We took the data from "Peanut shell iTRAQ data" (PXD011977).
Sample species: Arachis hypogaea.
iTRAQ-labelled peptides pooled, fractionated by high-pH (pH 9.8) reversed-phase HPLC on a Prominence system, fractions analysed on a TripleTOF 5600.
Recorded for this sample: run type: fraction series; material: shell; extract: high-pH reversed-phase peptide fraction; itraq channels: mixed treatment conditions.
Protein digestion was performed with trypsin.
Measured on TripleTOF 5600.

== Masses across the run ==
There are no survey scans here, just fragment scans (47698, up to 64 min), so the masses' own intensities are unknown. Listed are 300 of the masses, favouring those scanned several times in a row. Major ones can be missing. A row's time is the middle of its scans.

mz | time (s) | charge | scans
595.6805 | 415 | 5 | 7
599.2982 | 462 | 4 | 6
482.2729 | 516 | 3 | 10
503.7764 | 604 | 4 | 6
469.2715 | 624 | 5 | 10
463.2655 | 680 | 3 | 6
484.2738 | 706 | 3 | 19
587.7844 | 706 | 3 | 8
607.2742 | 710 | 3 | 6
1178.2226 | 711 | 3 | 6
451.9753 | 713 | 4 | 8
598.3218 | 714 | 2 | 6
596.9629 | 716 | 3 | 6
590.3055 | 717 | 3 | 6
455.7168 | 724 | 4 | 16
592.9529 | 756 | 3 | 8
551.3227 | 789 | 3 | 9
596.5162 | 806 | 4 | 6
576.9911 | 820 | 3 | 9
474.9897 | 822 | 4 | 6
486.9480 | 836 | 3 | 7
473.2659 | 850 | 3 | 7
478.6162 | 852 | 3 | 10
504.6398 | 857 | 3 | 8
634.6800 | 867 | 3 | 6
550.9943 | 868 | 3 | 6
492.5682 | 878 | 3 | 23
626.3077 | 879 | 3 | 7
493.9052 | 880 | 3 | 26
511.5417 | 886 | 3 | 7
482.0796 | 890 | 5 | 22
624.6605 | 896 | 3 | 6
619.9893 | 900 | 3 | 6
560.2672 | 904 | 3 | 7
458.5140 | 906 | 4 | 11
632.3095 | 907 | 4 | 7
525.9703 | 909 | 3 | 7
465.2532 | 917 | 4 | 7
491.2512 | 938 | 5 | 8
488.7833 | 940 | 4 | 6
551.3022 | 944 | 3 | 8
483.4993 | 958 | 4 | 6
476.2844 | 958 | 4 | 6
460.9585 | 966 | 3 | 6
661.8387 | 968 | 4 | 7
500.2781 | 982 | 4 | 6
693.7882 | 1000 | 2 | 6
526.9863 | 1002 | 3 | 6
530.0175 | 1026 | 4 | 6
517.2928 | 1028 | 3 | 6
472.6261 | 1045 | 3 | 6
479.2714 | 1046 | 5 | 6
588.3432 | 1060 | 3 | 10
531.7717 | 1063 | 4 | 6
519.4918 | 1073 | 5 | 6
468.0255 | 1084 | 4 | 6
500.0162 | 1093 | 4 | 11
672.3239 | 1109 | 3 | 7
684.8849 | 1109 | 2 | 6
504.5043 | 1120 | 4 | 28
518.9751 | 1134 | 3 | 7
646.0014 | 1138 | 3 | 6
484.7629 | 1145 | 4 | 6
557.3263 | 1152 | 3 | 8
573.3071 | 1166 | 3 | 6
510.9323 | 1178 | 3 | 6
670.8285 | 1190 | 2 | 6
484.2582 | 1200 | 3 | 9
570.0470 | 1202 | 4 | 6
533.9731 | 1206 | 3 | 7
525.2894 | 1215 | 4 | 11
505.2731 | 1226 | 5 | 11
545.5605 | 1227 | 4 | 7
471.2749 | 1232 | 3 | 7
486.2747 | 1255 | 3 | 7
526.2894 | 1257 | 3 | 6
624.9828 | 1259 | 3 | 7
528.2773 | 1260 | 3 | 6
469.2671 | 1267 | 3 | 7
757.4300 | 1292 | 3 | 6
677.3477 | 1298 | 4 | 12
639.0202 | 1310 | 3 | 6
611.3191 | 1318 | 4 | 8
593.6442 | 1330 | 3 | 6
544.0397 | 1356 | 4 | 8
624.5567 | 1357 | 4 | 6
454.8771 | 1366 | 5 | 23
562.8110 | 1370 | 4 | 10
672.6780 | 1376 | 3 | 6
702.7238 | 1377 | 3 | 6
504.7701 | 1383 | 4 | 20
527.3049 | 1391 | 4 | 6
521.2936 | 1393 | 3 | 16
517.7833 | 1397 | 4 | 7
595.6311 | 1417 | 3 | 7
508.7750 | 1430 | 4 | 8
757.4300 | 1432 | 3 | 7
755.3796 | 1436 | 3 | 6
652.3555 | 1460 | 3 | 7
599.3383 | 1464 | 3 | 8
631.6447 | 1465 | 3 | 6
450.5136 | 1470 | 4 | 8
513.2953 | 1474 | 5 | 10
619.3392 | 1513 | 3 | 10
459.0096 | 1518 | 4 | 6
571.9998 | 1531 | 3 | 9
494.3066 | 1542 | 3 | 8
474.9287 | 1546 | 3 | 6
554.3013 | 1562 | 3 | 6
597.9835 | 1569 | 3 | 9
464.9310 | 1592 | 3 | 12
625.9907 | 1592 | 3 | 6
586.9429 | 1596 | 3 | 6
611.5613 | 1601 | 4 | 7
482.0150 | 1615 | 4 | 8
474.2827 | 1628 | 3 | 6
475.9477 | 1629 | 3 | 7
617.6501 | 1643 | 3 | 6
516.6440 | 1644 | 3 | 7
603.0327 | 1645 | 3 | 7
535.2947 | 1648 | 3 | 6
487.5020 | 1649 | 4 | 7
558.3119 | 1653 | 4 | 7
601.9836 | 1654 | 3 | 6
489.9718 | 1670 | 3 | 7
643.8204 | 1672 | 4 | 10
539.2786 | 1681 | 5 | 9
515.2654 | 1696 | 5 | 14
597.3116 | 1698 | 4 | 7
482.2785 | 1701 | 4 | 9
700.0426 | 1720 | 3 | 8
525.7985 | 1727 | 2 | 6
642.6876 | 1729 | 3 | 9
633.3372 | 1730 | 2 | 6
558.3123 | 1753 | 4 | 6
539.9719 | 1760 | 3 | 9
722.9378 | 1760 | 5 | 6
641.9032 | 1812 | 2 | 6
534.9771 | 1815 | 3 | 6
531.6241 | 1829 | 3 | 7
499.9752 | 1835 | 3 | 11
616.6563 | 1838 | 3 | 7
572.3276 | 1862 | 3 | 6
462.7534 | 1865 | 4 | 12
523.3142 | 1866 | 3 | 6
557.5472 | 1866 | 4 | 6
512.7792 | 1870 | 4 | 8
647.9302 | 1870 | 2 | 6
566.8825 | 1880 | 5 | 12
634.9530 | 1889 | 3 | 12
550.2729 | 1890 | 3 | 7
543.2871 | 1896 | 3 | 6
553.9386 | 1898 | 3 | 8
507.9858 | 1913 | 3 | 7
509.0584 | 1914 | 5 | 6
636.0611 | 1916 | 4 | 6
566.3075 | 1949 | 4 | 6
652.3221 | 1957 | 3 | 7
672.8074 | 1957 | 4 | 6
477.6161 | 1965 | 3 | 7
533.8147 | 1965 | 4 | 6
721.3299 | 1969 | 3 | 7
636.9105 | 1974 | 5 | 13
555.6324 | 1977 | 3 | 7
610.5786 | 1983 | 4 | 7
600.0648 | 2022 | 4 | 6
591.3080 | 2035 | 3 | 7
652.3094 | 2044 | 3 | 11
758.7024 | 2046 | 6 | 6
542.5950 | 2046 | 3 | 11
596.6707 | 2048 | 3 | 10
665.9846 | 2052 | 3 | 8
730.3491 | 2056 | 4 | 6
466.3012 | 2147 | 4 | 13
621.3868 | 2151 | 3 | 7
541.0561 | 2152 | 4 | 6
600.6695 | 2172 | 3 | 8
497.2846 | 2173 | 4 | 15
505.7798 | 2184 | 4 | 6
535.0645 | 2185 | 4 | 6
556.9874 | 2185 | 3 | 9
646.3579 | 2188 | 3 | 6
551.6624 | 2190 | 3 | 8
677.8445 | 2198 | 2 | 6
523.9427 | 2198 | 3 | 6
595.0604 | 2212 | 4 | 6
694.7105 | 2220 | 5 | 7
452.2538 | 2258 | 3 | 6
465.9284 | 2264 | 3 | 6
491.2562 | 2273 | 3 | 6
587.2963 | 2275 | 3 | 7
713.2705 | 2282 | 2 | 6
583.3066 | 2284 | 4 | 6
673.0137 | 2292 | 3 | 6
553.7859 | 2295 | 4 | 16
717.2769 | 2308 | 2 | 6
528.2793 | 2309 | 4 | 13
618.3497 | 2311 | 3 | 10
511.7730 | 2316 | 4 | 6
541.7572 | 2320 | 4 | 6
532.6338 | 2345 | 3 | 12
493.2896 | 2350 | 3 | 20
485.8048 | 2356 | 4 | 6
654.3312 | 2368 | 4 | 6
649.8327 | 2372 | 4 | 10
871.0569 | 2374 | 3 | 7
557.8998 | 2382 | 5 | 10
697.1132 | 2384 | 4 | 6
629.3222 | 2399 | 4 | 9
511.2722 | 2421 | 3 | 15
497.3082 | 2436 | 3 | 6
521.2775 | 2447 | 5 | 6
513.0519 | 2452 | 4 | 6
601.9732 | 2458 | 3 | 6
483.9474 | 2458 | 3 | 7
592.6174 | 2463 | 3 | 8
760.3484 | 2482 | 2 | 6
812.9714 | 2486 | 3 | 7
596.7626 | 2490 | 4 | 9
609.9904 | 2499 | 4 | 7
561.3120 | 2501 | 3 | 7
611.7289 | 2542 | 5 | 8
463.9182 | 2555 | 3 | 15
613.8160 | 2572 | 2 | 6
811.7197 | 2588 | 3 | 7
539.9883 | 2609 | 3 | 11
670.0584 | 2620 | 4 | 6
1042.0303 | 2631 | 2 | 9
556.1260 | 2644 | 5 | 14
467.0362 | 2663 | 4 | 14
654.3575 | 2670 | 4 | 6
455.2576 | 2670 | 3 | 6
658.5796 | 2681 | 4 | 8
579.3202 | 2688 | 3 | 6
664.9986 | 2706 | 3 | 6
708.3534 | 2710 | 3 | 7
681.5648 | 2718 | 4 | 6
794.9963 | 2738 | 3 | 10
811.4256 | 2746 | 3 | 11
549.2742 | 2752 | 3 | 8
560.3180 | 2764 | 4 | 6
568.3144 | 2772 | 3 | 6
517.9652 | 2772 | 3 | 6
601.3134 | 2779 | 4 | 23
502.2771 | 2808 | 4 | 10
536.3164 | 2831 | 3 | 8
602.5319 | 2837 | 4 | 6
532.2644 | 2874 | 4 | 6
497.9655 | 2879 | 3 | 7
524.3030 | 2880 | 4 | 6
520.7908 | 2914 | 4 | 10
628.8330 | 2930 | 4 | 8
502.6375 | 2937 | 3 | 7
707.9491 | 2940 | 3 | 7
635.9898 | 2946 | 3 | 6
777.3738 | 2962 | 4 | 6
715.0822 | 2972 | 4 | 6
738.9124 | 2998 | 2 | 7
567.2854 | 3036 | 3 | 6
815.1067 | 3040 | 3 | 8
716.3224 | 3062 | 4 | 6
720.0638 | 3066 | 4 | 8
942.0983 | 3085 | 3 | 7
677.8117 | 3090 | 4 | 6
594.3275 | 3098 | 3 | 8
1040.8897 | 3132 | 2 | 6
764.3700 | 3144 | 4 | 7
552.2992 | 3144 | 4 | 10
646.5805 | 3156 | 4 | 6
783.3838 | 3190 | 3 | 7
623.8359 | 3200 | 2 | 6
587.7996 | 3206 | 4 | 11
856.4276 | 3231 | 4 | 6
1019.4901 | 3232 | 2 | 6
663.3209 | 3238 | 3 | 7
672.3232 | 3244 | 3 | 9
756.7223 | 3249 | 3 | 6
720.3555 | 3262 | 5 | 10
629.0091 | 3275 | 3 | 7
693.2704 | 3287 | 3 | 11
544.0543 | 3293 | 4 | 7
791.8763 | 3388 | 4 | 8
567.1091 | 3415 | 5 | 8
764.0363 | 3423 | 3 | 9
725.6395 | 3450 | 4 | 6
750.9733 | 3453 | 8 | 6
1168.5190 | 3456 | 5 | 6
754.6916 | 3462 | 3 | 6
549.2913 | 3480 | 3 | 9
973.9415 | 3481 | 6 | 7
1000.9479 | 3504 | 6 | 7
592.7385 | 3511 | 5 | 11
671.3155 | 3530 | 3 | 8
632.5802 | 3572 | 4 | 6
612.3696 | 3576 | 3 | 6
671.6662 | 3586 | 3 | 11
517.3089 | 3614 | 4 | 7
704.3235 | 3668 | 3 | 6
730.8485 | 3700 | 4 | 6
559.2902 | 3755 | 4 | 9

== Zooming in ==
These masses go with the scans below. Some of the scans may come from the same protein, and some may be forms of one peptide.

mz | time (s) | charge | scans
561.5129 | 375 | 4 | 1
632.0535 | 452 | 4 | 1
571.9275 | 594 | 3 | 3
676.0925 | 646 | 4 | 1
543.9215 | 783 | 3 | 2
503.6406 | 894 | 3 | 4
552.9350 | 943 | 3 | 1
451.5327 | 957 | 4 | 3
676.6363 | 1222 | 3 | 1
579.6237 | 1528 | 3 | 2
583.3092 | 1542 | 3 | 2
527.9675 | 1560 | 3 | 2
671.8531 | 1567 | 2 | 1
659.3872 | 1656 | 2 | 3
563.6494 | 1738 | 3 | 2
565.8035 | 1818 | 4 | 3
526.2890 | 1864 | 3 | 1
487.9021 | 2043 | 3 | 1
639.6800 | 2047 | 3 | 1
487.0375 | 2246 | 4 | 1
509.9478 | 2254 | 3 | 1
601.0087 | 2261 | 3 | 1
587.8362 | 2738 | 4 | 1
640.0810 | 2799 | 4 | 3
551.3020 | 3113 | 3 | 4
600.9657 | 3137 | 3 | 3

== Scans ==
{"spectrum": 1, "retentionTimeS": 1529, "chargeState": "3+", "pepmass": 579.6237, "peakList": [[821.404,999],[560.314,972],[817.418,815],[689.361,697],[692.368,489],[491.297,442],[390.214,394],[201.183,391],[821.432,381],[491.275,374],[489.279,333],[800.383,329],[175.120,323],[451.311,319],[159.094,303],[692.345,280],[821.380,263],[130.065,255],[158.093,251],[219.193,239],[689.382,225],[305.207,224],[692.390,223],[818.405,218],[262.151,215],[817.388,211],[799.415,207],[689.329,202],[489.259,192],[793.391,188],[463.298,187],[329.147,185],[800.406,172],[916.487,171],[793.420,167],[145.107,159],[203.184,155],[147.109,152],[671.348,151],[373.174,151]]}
Proposed sequence: (itraq8)-WSNEVQEAVQSR [0.99]
Source protein: Coatomer subunit gamma (Ahy_A03g016545, A0A445E3K4)
Peak annotations:
y1-NH3: 158.093
immonium W: 159.094
y1: 175.120
y2: 262.151
int. QEA: 329.147
y3: 390.214
a1: 463.298
y4: 489.279
b1: 491.297
y5: 560.314
y6-H2O: 671.348
y6: 689.361
b3: 692.368
a4: 793.420
y7-H2O: 799.415
y7-NH3: 800.383
y7-H2O iso1: 800.406
y7: 817.418
b4: 821.404
y8: 916.487

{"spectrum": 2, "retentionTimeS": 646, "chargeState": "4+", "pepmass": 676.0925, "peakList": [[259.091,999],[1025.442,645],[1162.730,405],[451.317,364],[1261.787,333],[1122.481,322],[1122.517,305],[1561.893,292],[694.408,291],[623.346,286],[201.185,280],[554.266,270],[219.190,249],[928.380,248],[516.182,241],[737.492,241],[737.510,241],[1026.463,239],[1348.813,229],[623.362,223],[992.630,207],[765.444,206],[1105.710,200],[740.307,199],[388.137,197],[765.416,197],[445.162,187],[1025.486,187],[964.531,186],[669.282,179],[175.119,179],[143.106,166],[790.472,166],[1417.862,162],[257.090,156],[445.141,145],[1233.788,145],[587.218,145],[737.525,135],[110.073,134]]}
Proposed sequence: (itraq8)-K(itraq8)PTGLGVSSSGPPSTADSYER [0.99]
Source protein: a variant or close relative of Coatomer subunit gamma (Ahy_A03g016545, A0A445E3K4)
Peak annotations:
y1: 175.119
y4: 554.266
y5: 669.282
b1: 737.510
y6: 740.307
b11(2+): 790.472
y8: 928.380
b4: 992.630
y9: 1025.442
b5: 1105.710
y10: 1122.517
b6: 1162.730
b7: 1261.787
b8: 1348.813
b9-H2O: 1417.862
b11-H2O: 1561.893

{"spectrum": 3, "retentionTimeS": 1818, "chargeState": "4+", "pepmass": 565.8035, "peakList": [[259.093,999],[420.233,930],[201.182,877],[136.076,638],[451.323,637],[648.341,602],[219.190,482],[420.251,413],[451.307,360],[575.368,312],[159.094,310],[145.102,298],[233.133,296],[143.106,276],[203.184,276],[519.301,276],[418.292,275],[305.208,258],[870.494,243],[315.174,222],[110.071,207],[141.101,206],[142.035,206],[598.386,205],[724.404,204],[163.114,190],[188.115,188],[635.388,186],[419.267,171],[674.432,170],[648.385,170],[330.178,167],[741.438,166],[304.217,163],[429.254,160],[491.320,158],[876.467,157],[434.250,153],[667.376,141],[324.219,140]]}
Proposed sequence: (itraq8)-DVEIDTTQPPYVFK(itraq8) [0.90]
Source protein: Ubiquitin carboxyl-terminal hydrolase (UCH6, M4T4B0)
Peak annotations:
immonium Y: 136.076
tag ion: 305.208
b1: 420.233
y1: 451.323
a2: 491.320
b2: 519.301
y2: 598.386
b3: 648.341
b5: 876.467

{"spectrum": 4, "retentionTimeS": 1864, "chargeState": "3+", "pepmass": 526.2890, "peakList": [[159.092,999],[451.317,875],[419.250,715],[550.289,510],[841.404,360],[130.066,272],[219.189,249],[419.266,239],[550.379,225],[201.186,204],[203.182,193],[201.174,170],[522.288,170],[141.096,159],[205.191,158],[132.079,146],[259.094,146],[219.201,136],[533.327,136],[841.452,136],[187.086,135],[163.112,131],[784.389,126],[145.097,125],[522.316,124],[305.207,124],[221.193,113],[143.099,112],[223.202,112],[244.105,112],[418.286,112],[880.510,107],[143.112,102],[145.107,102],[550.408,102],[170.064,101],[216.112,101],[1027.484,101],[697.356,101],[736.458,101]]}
Proposed sequence: (itraq8)-NMFSGWVK(itraq8) [0.99]
Source protein: NERD domain-containing protein (Ahy_A05g024892, A0A445D712)
Peak annotations:
immonium W: 159.092
int. GW-CO: 216.112
int. GW: 244.105
tag ion: 305.207
b1: 419.250
y1: 451.317
b2: 550.289
y2: 550.379
b3: 697.356
y3: 736.458
b4: 784.389
b5: 841.404
y5: 880.510
b6: 1027.484

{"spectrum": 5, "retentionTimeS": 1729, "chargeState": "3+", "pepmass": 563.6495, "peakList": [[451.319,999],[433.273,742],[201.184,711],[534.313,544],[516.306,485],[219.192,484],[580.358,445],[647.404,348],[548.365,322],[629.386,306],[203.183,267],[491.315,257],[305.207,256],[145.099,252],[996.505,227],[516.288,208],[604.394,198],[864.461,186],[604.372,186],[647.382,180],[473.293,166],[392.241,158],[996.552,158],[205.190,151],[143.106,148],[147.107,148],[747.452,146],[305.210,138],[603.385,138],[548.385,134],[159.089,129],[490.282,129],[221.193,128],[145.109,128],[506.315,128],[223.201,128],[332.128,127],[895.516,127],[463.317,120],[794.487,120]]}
Proposed sequence: (itraq8)-QTIFSDLEK(itraq8) [0.99]
Source protein: Uncharacterized protein (Ahy_A05g023187, A0A445D2J9)
Peak annotations:
tag ion: 305.210
b1: 433.273
y1: 451.319
a2: 506.315
b2-H2O: 516.306
b2: 534.313
y2: 580.358
b3-H2O: 629.386
b3: 647.404
b4: 794.487
b5-NH3: 864.461
y5: 895.516
b6: 996.552

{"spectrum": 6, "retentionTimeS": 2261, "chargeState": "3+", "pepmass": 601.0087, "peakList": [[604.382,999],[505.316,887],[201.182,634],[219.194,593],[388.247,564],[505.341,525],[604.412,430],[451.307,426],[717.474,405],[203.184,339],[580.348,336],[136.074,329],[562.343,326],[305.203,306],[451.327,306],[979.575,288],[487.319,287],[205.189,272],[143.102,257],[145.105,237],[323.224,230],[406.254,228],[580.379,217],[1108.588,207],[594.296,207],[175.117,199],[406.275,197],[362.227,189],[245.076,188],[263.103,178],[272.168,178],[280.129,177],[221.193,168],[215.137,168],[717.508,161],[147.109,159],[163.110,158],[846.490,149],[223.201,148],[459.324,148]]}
Proposed sequence: (itraq8)-TVVLFDEIEK(itraq8) [0.99]
Source protein: Clp R domain-containing protein (Ahy_A08g041178, A0A445C1V2)
Peak annotations:
b1: 406.254
y1: 451.327
b2-H2O: 487.319
b2: 505.341
y2-H2O: 562.343
y2: 580.348
b3: 604.412
b4: 717.474
b6: 979.575
b7: 1108.588

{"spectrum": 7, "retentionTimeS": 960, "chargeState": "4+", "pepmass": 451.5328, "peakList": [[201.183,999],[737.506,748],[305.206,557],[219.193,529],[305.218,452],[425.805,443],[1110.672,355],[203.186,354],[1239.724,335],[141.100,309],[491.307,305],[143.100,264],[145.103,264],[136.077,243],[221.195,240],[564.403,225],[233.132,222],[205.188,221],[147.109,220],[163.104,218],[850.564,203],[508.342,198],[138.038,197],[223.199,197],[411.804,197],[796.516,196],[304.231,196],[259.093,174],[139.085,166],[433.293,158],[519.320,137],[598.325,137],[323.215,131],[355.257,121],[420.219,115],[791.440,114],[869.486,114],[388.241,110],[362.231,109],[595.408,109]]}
Proposed sequence: (itraq8)-K(itraq8)LMEEIK(itraq8) [0.99]
Source protein: Clp R domain-containing protein (Ahy_A08g041178, A0A445C1V2)
Peak annotations:
tag ion: 305.206
b2(2+): 425.805
b3(2+): 491.307
y2: 564.403
b1: 737.506
b2: 850.564
b4: 1110.672
b5: 1239.724

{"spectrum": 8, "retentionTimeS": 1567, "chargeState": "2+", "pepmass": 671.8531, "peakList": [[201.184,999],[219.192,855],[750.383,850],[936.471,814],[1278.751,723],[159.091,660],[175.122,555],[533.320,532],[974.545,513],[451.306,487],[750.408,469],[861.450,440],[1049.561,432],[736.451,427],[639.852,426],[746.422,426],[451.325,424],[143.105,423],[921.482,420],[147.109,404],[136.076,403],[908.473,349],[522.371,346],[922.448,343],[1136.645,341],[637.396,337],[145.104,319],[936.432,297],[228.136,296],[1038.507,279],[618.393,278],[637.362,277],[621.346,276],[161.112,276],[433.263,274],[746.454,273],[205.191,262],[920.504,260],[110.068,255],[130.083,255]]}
Proposed sequence: (itraq8)-LDEM(ox)IVFR [0.90]
Source protein: Clp R domain-containing protein (Ahy_A08g041178, A0A445C1V2)
Peak annotations:
y1: 175.122
b2: 533.320
y6-CH4SO: 746.422
y7-CH4SO: 861.450

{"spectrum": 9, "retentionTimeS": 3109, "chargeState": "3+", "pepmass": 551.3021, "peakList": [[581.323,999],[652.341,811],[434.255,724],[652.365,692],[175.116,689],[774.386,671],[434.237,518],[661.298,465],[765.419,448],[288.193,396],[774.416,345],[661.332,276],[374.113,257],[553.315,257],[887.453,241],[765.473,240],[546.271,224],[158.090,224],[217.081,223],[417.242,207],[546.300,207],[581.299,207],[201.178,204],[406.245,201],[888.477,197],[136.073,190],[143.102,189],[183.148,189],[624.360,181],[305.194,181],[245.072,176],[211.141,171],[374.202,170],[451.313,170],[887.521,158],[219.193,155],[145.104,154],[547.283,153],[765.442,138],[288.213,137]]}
Proposed sequence: (itraq8)-EFALLLDEELR [0.99]
Source protein: XS domain-containing protein (Ahy_A02g009291, A0A445EGM7)
Peak annotations:
y1-NH3: 158.090
y1: 175.116
int. DE-CO: 217.081
int. DE: 245.072
y2: 288.193
int. DEE: 374.113
a1: 406.245
y3: 417.242
b1: 434.255
y4: 546.300
a2: 553.315
b2: 581.323
a3: 624.360
b3: 652.365
y5: 661.332
b4: 765.442
y6: 774.386
y7: 887.453

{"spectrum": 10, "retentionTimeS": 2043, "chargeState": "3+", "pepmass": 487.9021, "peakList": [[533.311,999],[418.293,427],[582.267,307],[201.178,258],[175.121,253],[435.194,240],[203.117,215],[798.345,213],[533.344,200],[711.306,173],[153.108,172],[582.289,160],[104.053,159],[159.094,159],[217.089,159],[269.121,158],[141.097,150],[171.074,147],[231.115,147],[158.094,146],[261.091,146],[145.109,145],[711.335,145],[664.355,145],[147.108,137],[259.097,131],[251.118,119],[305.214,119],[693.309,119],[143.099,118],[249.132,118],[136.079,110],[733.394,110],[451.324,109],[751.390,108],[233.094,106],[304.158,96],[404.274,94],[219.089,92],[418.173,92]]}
Proposed sequence: (itraq8)-LDMSEFMER [0.99]
Source protein: Clp R domain-containing protein (Ahy_A08g041178, A0A445C1V2)
Peak annotations:
immonium M: 104.053
y1-NH3: 158.094
y1: 175.121
int. ME-CO: 233.094
int. ME: 261.091
y2: 304.158
tag ion: 305.214
y3-NH3: 418.173
b1: 418.293
y3: 435.194
b2: 533.311
y4: 582.267
b3: 664.355
y5-H2O: 693.309
y5: 711.306
b4-H2O: 733.394
b4: 751.390
y6: 798.345

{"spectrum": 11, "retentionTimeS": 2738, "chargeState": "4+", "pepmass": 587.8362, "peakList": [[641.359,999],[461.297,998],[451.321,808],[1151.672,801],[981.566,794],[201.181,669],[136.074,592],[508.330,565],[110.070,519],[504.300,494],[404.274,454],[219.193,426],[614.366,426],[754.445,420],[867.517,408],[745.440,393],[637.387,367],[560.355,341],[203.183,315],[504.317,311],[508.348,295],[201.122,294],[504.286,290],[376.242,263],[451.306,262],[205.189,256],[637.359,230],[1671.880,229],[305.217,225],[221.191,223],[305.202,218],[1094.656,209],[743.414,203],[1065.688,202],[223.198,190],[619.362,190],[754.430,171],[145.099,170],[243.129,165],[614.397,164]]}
Proposed sequence: (itraq8)-AQHLLNLGILDIEYK(itraq8) [0.99]
Source protein: Expansin-like A2 (Ahy_B03g067680, A0A445A7I7)
Peak annotations:
immonium H: 110.070
immonium Y: 136.074
int. IE: 243.129
b1: 376.242
y1: 451.321
b2: 504.300
y2: 614.366
y8-NH3(2+): 619.362
b3: 641.359
y3: 743.414
b4: 754.445
b5: 867.517
b6: 981.566
b7: 1094.656
b8: 1151.672

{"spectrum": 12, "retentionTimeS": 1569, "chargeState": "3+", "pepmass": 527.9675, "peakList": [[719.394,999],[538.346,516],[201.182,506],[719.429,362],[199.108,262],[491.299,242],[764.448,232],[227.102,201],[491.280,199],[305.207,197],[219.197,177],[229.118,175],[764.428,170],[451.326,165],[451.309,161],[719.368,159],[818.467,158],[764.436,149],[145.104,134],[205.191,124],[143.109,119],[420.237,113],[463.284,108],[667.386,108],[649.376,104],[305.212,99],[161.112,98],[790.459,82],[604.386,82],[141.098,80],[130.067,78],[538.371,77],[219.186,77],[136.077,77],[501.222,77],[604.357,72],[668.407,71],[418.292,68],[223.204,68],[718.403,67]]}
Proposed sequence: (itraq8)-WLDVPESK(itraq8) [0.99]
Source protein: C2 domain-containing protein (Ahy_B04g070795, A0A444ZJA7)
Peak annotations:
tag ion: 305.212
y1: 451.326
a1: 463.284
b1: 491.299
y2: 538.346
b2: 604.386
y3-H2O: 649.376
y3: 667.386
b3: 719.394
y4: 764.448
b4: 818.467

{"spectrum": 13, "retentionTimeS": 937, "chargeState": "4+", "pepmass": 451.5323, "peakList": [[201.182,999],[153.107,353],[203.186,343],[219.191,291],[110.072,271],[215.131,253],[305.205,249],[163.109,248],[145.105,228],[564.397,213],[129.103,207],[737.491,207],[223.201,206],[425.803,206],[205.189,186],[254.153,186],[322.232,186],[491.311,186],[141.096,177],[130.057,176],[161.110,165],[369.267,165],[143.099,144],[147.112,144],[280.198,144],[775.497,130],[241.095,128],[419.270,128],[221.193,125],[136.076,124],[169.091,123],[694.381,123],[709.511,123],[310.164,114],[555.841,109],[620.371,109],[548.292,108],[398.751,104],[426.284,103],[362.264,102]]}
Same precursor as scan 7 and at about the same time. Recurring here: scan 7's b1, b2(2+), b3(2+) and y2.
Proposed sequence: (itraq8)-K(itraq8)LMEEIK(itraq8) [0.99]
Source protein: Clp R domain-containing protein (Ahy_A08g041178, A0A445C1V2)
Peak annotations:
b1(2+): 369.267
b2(2+): 425.803
b3(2+): 491.311
b4(2+): 555.841
y2: 564.397
b5(2+): 620.371
a1: 709.511
b1: 737.491

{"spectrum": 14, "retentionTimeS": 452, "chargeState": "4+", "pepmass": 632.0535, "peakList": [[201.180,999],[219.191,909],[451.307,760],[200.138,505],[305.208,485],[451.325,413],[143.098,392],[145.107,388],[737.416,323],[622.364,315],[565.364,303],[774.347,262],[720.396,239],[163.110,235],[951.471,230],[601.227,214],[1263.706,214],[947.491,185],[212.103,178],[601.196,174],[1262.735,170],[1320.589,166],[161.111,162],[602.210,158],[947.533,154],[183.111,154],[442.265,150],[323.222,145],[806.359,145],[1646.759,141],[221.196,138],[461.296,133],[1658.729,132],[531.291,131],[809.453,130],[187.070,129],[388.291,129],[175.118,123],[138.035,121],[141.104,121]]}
Proposed sequence: NLGDDK(itraq8)PSGEDDVAADGNK(itraq8) [0.90]
Source protein: Hyaluronan/mRNA-binding protein domain-containing protein (Ahy_B09g099458, A0A444XTS4)
Peak annotations:
a2: 200.138
tag ion: 305.208
y1: 451.325
y2: 565.364
int. PSGEDD: 601.196
y3: 622.364
y4-NH3: 720.396
y4: 737.416
b12(2+): 774.347
b6: 947.491
y10-NH3: 1320.589
b13: 1646.759

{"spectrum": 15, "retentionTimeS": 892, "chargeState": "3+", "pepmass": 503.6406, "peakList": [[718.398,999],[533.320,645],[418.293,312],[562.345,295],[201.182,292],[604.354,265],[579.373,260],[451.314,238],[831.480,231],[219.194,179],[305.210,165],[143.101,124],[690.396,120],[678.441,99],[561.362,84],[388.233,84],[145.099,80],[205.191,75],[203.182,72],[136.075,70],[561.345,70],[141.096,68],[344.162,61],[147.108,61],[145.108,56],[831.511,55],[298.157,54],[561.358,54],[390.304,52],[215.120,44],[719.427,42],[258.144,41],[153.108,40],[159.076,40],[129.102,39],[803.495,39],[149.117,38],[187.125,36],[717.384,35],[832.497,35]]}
Proposed sequence: (itraq8)-IDANLVQK(itraq8) [0.99]
Source protein: ATP synthase subunit delta', mitochondrial (DS421_19g648370, A0A6B9V7J1)
Peak annotations:
tag ion: 305.210
b1: 418.293
y1: 451.314
b2: 533.320
y2-H2O: 561.362
y2-NH3: 562.345
y2: 579.373
b3: 604.354
y3: 678.441
a4: 690.396
b4: 718.398
a5: 803.495
b5: 831.480
b5 iso1: 832.497

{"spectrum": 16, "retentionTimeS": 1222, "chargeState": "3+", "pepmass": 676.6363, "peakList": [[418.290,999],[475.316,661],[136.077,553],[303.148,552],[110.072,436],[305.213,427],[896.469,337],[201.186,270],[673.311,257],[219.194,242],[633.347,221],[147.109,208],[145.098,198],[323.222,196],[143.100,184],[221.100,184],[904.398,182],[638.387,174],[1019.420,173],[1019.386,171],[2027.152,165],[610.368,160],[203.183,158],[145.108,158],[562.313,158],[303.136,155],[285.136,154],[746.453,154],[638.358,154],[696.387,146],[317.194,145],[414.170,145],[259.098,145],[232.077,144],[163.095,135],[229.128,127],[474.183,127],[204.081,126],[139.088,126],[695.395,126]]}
Proposed sequence: (itraq8)-IGYGSNLDC(cam)ANQQHF [0.99]
Source protein: Chitinase (Class II) (chi2;2, Q42515)
Peak annotations:
immonium H: 110.072
immonium Y: 136.077
int. C(cam)A-CO: 204.081
int. C(cam)A: 232.077
int. GSN: 259.098
y2-H2O: 285.136
y2: 303.148
tag ion: 305.213
y3-NH3: 414.170
b1: 418.290
b2: 475.316
a3: 610.368
b3: 638.387
y5: 673.311
b4: 695.395
b6: 896.469
y7: 904.398
y8: 1019.386

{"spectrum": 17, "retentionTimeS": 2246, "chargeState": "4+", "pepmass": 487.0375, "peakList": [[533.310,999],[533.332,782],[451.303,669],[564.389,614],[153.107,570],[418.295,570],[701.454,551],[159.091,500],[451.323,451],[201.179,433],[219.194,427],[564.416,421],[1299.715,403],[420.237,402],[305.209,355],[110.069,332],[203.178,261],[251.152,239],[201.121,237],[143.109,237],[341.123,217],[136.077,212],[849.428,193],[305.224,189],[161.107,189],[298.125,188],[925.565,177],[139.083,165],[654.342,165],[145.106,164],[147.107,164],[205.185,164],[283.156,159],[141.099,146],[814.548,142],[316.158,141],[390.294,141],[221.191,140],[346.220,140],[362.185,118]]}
Proposed sequence: (itraq8)-LDIGNWQLHLK(itraq8) [0.99]
Source protein: Mannosyl-oligosaccharide glucosidase (Ahy_B03g061827, A0A444ZS71)
Peak annotations:
immonium H: 110.069
immonium W: 159.091
tag ion: 305.209
a1: 390.294
b1: 418.295
y1: 451.323
b2: 533.332
y2: 564.389
y3: 701.454
y4: 814.548
y5-NH3: 925.565
y8: 1299.715

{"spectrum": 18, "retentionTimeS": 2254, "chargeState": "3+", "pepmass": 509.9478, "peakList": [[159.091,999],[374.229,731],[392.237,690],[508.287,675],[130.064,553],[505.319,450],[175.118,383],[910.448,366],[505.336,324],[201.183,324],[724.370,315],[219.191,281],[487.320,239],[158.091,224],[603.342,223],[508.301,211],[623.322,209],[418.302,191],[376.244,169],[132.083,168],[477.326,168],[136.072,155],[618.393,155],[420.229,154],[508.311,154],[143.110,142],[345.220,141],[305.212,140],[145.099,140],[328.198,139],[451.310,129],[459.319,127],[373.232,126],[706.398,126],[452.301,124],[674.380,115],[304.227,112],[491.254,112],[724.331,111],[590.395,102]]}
Proposed sequence: (itraq8)-SLLWTDYGLR [0.99]
Source protein: Mannosyl-oligosaccharide glucosidase (Ahy_B03g061827, A0A444ZS71)
Peak annotations:
y1-NH3: 158.091
immonium W: 159.091
y1: 175.118
tag ion: 305.212
y3-NH3: 328.198
y3: 345.220
b1: 392.237
a2: 477.326
b2-H2O: 487.320
y4-NH3: 491.254
b2: 505.336
y4: 508.287
a3: 590.395
b3: 618.393
y5: 623.322
y6: 724.370
y7: 910.448

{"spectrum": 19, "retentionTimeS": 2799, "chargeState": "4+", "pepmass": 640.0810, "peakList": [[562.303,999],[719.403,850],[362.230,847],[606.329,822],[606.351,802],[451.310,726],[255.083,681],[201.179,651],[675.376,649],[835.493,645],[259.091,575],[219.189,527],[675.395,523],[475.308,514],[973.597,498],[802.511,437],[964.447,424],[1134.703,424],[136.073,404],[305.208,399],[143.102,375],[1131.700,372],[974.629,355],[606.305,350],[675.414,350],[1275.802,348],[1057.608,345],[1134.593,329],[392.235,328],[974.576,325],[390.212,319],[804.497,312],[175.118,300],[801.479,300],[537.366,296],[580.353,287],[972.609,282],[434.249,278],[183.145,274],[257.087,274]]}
Proposed sequence: (itraq8)-EGAIVSASDISAAMVAEAEK(itraq8) [0.90]
Source protein: Magnesium-protoporphyrin IX methyltransferase C-terminal domain-containing protein (Ahy_A03g012370, A0A445DTE2)
Peak annotations:
tag ion: 305.208
b1: 434.249
y1: 451.310
b3: 562.303
y2: 580.353
b4: 675.395
b9: 1134.593

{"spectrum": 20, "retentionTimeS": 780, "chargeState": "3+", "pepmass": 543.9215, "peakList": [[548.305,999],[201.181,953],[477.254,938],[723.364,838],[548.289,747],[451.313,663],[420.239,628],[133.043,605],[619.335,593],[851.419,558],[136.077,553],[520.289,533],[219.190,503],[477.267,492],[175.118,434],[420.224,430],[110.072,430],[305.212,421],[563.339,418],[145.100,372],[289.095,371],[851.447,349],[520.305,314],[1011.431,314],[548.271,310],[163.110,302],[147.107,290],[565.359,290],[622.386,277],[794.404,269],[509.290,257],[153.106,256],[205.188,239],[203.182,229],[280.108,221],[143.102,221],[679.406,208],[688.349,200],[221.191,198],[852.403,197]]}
Proposed sequence: (itraq8)-DGAAC(cam)GAC(cam)FQIR [0.99]
Source protein: Expansin-like A2 (Ahy_B03g067680, A0A445A7I7)
Peak annotations:
immonium C(cam): 133.043
y1: 175.118
int. AC(cam)G: 289.095
tag ion: 305.212
b1: 420.239
b2: 477.267
a3: 520.305
b3: 548.305
y4: 563.339
b4: 619.335
y5: 723.364
y6: 794.404
y7: 851.419
y8: 1011.431

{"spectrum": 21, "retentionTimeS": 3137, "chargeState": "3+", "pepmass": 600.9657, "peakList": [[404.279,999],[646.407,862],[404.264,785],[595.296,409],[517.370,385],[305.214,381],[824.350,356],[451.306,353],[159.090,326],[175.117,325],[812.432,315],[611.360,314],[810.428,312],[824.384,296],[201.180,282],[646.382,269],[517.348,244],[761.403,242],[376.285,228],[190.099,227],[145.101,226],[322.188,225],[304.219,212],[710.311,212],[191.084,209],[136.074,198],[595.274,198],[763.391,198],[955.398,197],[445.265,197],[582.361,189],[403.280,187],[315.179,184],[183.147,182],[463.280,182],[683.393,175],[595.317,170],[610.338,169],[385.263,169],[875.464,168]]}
Proposed sequence: (itraq8)-VLEISMNDSWFR [0.99]
Source protein: Agmatine deiminase (Ahy_A01g000271, A0A445EJP7)
Peak annotations:
immonium W: 159.090
y1: 175.117
tag ion: 305.214
y2: 322.188
a1: 376.285
b1: 404.279
b2: 517.370
y4: 595.296
b3: 646.407
y5: 710.311
y6: 824.384
y7: 955.398

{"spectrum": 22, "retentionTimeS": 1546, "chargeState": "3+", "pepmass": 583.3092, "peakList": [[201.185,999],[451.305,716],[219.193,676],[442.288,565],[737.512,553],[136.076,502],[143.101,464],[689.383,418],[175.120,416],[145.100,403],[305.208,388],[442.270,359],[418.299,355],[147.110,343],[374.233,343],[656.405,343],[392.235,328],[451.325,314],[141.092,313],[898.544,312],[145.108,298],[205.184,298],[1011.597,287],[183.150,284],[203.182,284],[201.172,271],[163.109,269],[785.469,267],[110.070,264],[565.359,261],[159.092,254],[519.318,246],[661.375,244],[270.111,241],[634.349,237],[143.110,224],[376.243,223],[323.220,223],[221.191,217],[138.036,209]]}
Proposed sequence: (itraq8)-SPAEFFAENK(itraq8) [0.90]
Source protein: DNA topoisomerase 6 subunit B (TOP6B, A0A445CGA7)
Peak annotations:
tag ion: 305.208
y4-H2O(2+): 374.233
b1: 392.235
y1: 451.325
y2: 565.359
a4: 661.375
b4: 689.383

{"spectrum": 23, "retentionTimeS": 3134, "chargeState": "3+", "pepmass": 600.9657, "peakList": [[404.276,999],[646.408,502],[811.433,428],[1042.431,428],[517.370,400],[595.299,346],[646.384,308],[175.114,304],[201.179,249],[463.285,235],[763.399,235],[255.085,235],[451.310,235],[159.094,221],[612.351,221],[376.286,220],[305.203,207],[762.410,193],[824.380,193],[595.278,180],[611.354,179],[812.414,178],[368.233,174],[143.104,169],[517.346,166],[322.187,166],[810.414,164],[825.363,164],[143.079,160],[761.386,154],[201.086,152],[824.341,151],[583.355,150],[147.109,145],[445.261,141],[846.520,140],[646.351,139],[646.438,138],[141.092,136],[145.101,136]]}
The same precursor as scan 21 and at about the same time. The peaks in common include scan 21's b1, b2, b3, y1, y2, y4 and y6.
Proposed sequence: (itraq8)-VLEISMNDSWFR [0.99]
Source protein: Agmatine deiminase (Ahy_A01g000271, A0A445EJP7)
Peak annotations:
immonium W: 159.094
y1: 175.114
y2: 322.187
a1: 376.286
b1: 404.276
b2: 517.370
y4: 595.299
b3: 646.408
y6: 824.380
b5: 846.520
y8: 1042.431

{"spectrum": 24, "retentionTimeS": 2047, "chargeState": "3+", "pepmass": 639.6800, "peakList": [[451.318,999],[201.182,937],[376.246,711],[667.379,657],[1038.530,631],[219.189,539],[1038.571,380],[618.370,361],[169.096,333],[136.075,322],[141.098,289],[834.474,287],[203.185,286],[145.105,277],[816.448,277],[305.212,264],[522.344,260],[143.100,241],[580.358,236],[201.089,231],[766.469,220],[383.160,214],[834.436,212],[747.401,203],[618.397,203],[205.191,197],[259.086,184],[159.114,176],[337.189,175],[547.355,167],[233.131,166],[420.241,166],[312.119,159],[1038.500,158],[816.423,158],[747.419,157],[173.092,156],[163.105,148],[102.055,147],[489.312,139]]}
Proposed sequence: (itraq8)-ALEESFGIVSEK(itraq8) [0.99]
Source protein: XS domain-containing protein (Ahy_A02g009291, A0A445EGM7)
Peak annotations:
immonium E: 102.055
tag ion: 305.212
b1: 376.246
y1: 451.318
b2: 489.312
y2: 580.358
b3: 618.370
y3: 667.379
b4: 747.419
y4: 766.469
b5-H2O: 816.448
b5: 834.436
b7: 1038.530

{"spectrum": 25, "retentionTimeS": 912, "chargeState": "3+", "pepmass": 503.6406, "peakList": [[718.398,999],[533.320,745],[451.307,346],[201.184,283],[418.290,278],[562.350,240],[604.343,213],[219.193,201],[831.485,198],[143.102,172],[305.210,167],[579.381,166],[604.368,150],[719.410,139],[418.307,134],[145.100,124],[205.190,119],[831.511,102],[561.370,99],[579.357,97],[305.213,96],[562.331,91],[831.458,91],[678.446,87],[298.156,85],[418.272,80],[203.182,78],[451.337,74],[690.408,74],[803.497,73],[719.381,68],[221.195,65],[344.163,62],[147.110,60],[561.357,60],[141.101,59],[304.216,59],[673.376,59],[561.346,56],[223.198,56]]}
The same precursor as scan 15 and at about the same time. Recurring here: scan 15's b1, b2, b3, b4, b5, y1, y2 and y3.
Proposed sequence: (itraq8)-IDANLVQK(itraq8) [0.99]
Source protein: ATP synthase subunit delta', mitochondrial (DS421_19g648370, A0A6B9V7J1)
Peak annotations:
tag ion: 305.210
b1: 418.290
y1: 451.307
b2: 533.320
y2-H2O: 561.357
y2-NH3: 562.350
y2: 579.381
b3: 604.368
y3: 678.446
a4: 690.408
b4: 718.398
b4 iso1: 719.410
a5: 803.497
b5: 831.485

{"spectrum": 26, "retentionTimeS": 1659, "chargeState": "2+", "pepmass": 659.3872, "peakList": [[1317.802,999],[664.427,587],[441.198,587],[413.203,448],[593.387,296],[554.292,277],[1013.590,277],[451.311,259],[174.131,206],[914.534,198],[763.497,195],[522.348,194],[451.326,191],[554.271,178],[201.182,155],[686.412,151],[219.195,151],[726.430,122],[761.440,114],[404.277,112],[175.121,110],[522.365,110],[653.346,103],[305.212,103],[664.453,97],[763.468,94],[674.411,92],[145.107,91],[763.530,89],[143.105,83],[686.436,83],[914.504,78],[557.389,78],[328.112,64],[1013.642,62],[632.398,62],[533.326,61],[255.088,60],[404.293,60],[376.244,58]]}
Proposed sequence: (itraq8)-VLDEGIVIR [0.90]
Source protein: Uncharacterized protein (Ahy_A05g023187, A0A445D2J9)
Peak annotations:
y1: 175.121
tag ion: 305.212
b1: 404.277
y5: 557.389
b3: 632.398
y6: 686.412
b4: 761.440
y8: 914.534
prec: 1317.802

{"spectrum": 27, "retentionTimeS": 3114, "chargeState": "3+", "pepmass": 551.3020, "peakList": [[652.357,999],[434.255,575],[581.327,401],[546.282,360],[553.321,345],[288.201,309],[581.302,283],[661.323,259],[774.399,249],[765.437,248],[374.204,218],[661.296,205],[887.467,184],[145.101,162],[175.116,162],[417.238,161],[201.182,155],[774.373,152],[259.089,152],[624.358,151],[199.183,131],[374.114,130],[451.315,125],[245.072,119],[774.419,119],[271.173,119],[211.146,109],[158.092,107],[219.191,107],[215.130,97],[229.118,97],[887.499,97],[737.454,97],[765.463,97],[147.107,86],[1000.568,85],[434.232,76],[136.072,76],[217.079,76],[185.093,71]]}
The same precursor as scan 9 and at about the same time. Recurring here: scan 9's b2, b3, b4, y1, y2, y3, y5 and y6.
Proposed sequence: (itraq8)-EFALLLDEELR [0.99]
Source protein: XS domain-containing protein (Ahy_A02g009291, A0A445EGM7)
Peak annotations:
y1-NH3: 158.092
y1: 175.116
int. DE-CO: 217.079
int. LD: 229.118
int. DE: 245.072
int. EE: 259.089
y2-NH3: 271.173
y2: 288.201
int. DEE: 374.114
y3: 417.238
b1: 434.255
y4: 546.282
a2: 553.321
b2: 581.327
a3: 624.358
b3: 652.357
y5: 661.323
a4: 737.454
b4: 765.437
y6: 774.399
y7: 887.499
y8: 1000.568

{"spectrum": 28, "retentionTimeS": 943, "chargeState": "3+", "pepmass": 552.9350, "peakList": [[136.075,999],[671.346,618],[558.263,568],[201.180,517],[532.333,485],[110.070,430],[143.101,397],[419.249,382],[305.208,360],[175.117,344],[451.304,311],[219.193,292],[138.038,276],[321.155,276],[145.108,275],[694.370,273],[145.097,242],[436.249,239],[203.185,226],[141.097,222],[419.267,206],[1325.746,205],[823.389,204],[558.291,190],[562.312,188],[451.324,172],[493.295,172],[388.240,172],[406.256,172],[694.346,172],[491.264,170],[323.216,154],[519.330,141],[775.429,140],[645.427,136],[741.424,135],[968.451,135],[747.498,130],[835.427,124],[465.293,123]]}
Proposed sequence: (itraq8)-TSSNEYLGYYR [0.99]
Source protein: Fe2OG dioxygenase domain-containing protein (Ahy_B02g058515, A0A445AEU4)
Peak annotations:
immonium Y: 136.075
y1: 175.117
tag ion: 305.208
y2-NH3: 321.155
b1: 406.256
a2: 465.293
b2: 493.295
y4: 558.263
b3-H2O: 562.312
y5: 671.346
b4: 694.370
b5: 823.389
b6-H2O: 968.451

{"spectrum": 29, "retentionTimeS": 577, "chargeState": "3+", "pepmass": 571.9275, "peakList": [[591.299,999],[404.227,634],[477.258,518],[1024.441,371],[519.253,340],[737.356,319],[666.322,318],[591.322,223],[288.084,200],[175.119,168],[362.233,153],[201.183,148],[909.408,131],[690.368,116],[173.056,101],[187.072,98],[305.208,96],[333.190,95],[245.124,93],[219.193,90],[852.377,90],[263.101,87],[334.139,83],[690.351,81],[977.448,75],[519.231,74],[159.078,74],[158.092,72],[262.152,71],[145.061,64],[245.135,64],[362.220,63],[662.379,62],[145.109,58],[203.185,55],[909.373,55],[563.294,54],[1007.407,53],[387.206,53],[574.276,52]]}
Proposed sequence: (itraq8)-GDNVN(deam)GDAFDAASR [0.98]
Source protein: Phospho-2-dehydro-3-deoxyheptonate aldolase (Ahy_A10g050833, A0A445BAL3)
Peak annotations:
int. N(deam)G-CO: 145.061
y1-NH3: 158.092
int. AS: 159.078
int. N(deam)G: 173.056
y1: 175.119
int. DA: 187.072
y2-NH3: 245.124
y2: 262.152
int. FD: 263.101
int. N(deam)GD: 288.084
tag ion: 305.208
y3: 333.190
int. DAF: 334.139
b1: 362.233
y4-NH3: 387.206
y4: 404.227
b2: 477.258
y5: 519.253
b3-NH3: 574.276
b3: 591.299
a4: 662.379
y6: 666.322
b4: 690.368
y7: 737.356
y8: 852.377
y9: 909.408
b7: 977.448
y10-NH3: 1007.407
y10: 1024.441

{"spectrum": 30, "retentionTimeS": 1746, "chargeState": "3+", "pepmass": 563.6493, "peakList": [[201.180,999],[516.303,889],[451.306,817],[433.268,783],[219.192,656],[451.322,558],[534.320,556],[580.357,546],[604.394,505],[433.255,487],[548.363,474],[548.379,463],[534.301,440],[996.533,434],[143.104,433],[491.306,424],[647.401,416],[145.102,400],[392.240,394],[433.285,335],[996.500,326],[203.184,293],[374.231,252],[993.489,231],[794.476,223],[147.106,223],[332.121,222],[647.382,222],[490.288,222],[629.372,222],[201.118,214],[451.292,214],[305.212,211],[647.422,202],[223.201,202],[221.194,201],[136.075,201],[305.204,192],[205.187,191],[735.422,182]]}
The same precursor as scan 5 and at about the same time. Recurring here: scan 5's b1, b2, b3, b4, b6, y1 and y2.
Proposed sequence: (itraq8)-QTIFSDLEK(itraq8) [0.99]
Source protein: Uncharacterized protein (Ahy_A05g023187, A0A445D2J9)
Peak annotations:
tag ion: 305.212
b1: 433.268
y1: 451.322
b2-H2O: 516.303
b2: 534.320
y2: 580.357
b3: 647.401
b4: 794.476
b6: 996.533

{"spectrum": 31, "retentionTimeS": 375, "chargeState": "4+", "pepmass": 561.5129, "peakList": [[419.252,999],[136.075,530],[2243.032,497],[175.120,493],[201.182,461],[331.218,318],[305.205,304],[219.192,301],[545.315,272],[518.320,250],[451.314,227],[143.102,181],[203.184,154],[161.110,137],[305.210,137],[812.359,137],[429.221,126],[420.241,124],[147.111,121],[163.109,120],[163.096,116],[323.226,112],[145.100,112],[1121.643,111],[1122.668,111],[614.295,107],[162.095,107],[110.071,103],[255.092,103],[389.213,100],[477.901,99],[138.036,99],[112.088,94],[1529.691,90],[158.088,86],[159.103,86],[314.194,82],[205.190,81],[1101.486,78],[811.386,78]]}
Proposed sequence: (itraq8)-NYDDSADDRNLDVDRR [0.90]
Source protein: SHSP domain-containing protein (Ahy_B03g067539, A0A445A722)
Peak annotations:
immonium R-NH3: 112.088
immonium Y: 136.075
y1-NH3: 158.088
y1: 175.120
tag ion: 305.210
y2-NH3: 314.194
y2: 331.218
b1: 419.252
y3-NH3: 429.221
y12(3+): 477.901
y4: 545.315
b4: 812.359
y13-NH3: 1529.691
prec: 2243.032

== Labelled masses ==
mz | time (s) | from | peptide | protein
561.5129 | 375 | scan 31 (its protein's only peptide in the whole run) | (itraq8)-NYDDSADDRNLDVDRR | SHSP domain-containing protein (A0A445A722) (rests on one peptide)
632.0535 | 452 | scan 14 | NLGDDK(itraq8)PSGEDDVAADGNK(itraq8) | Hyaluronan/mRNA-binding protein domain-containing protein (A0A444XTS4)
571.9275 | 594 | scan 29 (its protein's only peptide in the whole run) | (itraq8)-GDNVN(deam)GDAFDAASR | Phospho-2-dehydro-3-deoxyheptonate aldolase (A0A445BAL3) (rests on one peptide)
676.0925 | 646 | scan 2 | (itraq8)-K(itraq8)PTGLGVSSSGPPSTADSYER | a variant or close relative of Coatomer subunit gamma (A0A445E3K4)
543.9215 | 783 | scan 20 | (itraq8)-DGAAC(cam)GAC(cam)FQIR | Expansin-like A2 (A0A445A7I7)
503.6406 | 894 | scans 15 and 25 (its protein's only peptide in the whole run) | (itraq8)-IDANLVQK(itraq8) | ATP synthase subunit delta', mitochondrial (A0A6B9V7J1) (rests on one peptide)
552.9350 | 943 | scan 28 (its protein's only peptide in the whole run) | (itraq8)-TSSNEYLGYYR | Fe2OG dioxygenase domain-containing protein (A0A445AEU4) (rests on one peptide)
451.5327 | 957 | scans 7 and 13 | (itraq8)-K(itraq8)LMEEIK(itraq8) | Clp R domain-containing protein (A0A445C1V2)
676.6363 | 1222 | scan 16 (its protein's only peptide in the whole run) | (itraq8)-IGYGSNLDC(cam)ANQQHF | chi2;2 (rests on one peptide)
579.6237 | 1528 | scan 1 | (itraq8)-WSNEVQEAVQSR | Coatomer subunit gamma (A0A445E3K4)
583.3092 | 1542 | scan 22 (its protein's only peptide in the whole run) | (itraq8)-SPAEFFAENK(itraq8) | TOP6B (rests on one peptide)
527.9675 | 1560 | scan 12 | (itraq8)-WLDVPESK(itraq8) | C2 domain-containing protein (A0A444ZJA7)
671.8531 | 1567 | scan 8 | (itraq8)-LDEM(ox)IVFR | Clp R domain-containing protein (A0A445C1V2)
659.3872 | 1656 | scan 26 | (itraq8)-VLDEGIVIR | Uncharacterized protein (A0A445D2J9)
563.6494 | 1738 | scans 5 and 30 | (itraq8)-QTIFSDLEK(itraq8) | Uncharacterized protein (A0A445D2J9)
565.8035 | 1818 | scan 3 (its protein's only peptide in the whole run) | (itraq8)-DVEIDTTQPPYVFK(itraq8) | UCH6 (rests on one peptide)
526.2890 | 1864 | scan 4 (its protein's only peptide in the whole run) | (itraq8)-NMFSGWVK(itraq8) | NERD domain-containing protein (A0A445D712) (rests on one peptide)
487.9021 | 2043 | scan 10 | (itraq8)-LDMSEFMER | Clp R domain-containing protein (A0A445C1V2)
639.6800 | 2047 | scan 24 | (itraq8)-ALEESFGIVSEK(itraq8) | XS domain-containing protein (A0A445EGM7)
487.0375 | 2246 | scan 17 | (itraq8)-LDIGNWQLHLK(itraq8) | Mannosyl-oligosaccharide glucosidase (A0A444ZS71)
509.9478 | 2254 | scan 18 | (itraq8)-SLLWTDYGLR | Mannosyl-oligosaccharide glucosidase (A0A444ZS71)
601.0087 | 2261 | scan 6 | (itraq8)-TVVLFDEIEK(itraq8) | Clp R domain-containing protein (A0A445C1V2)
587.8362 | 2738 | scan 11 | (itraq8)-AQHLLNLGILDIEYK(itraq8) | Expansin-like A2 (A0A445A7I7)
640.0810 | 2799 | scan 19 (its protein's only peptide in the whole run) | (itraq8)-EGAIVSASDISAAMVAEAEK(itraq8) | Magnesium-protoporphyrin IX methyltransferase C-terminal domain-containing protein (A0A445DTE2) (rests on one peptide)
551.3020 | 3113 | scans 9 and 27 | (itraq8)-EFALLLDEELR | XS domain-containing protein (A0A445EGM7)
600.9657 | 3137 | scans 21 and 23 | (itraq8)-VLEISMNDSWFR | Agmatine deiminase (A0A445EJP7)

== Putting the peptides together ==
- Scans 1 and 2: 2 peptides of Coatomer subunit gamma (Ahy_A03g016545, A0A445E3K4) or of its close relatives.
- Scans 5, 26 and 30: 2 peptides of Uncharacterized protein (Ahy_A05g023187, A0A445D2J9). These scans cover residues 410-418 and 645-653 of its 731 residues.
- Scans 6, 7, 8, 10 and 13: 4 peptides of Clp R domain-containing protein (Ahy_A08g041178, A0A445C1V2). These scans cover residues 390-396, 705-713, 745-754 and 841-848 of its 958 residues.
- Scans 9, 24 and 27: 2 peptides of XS domain-containing protein (Ahy_A02g009291, A0A445EGM7). These scans cover residues 290-300 and 492-503 of its 713 residues.
- Scans 11 and 20: 2 peptides of Expansin-like A2 (Ahy_B03g067680, A0A445A7I7). These scans cover residues 68-79 and 122-136 of its 263 residues.
- Scans 17 and 18: 2 peptides of Mannosyl-oligosaccharide glucosidase (Ahy_B03g061827, A0A444ZS71). These scans cover residues 258-268 and 736-745 of its 856 residues.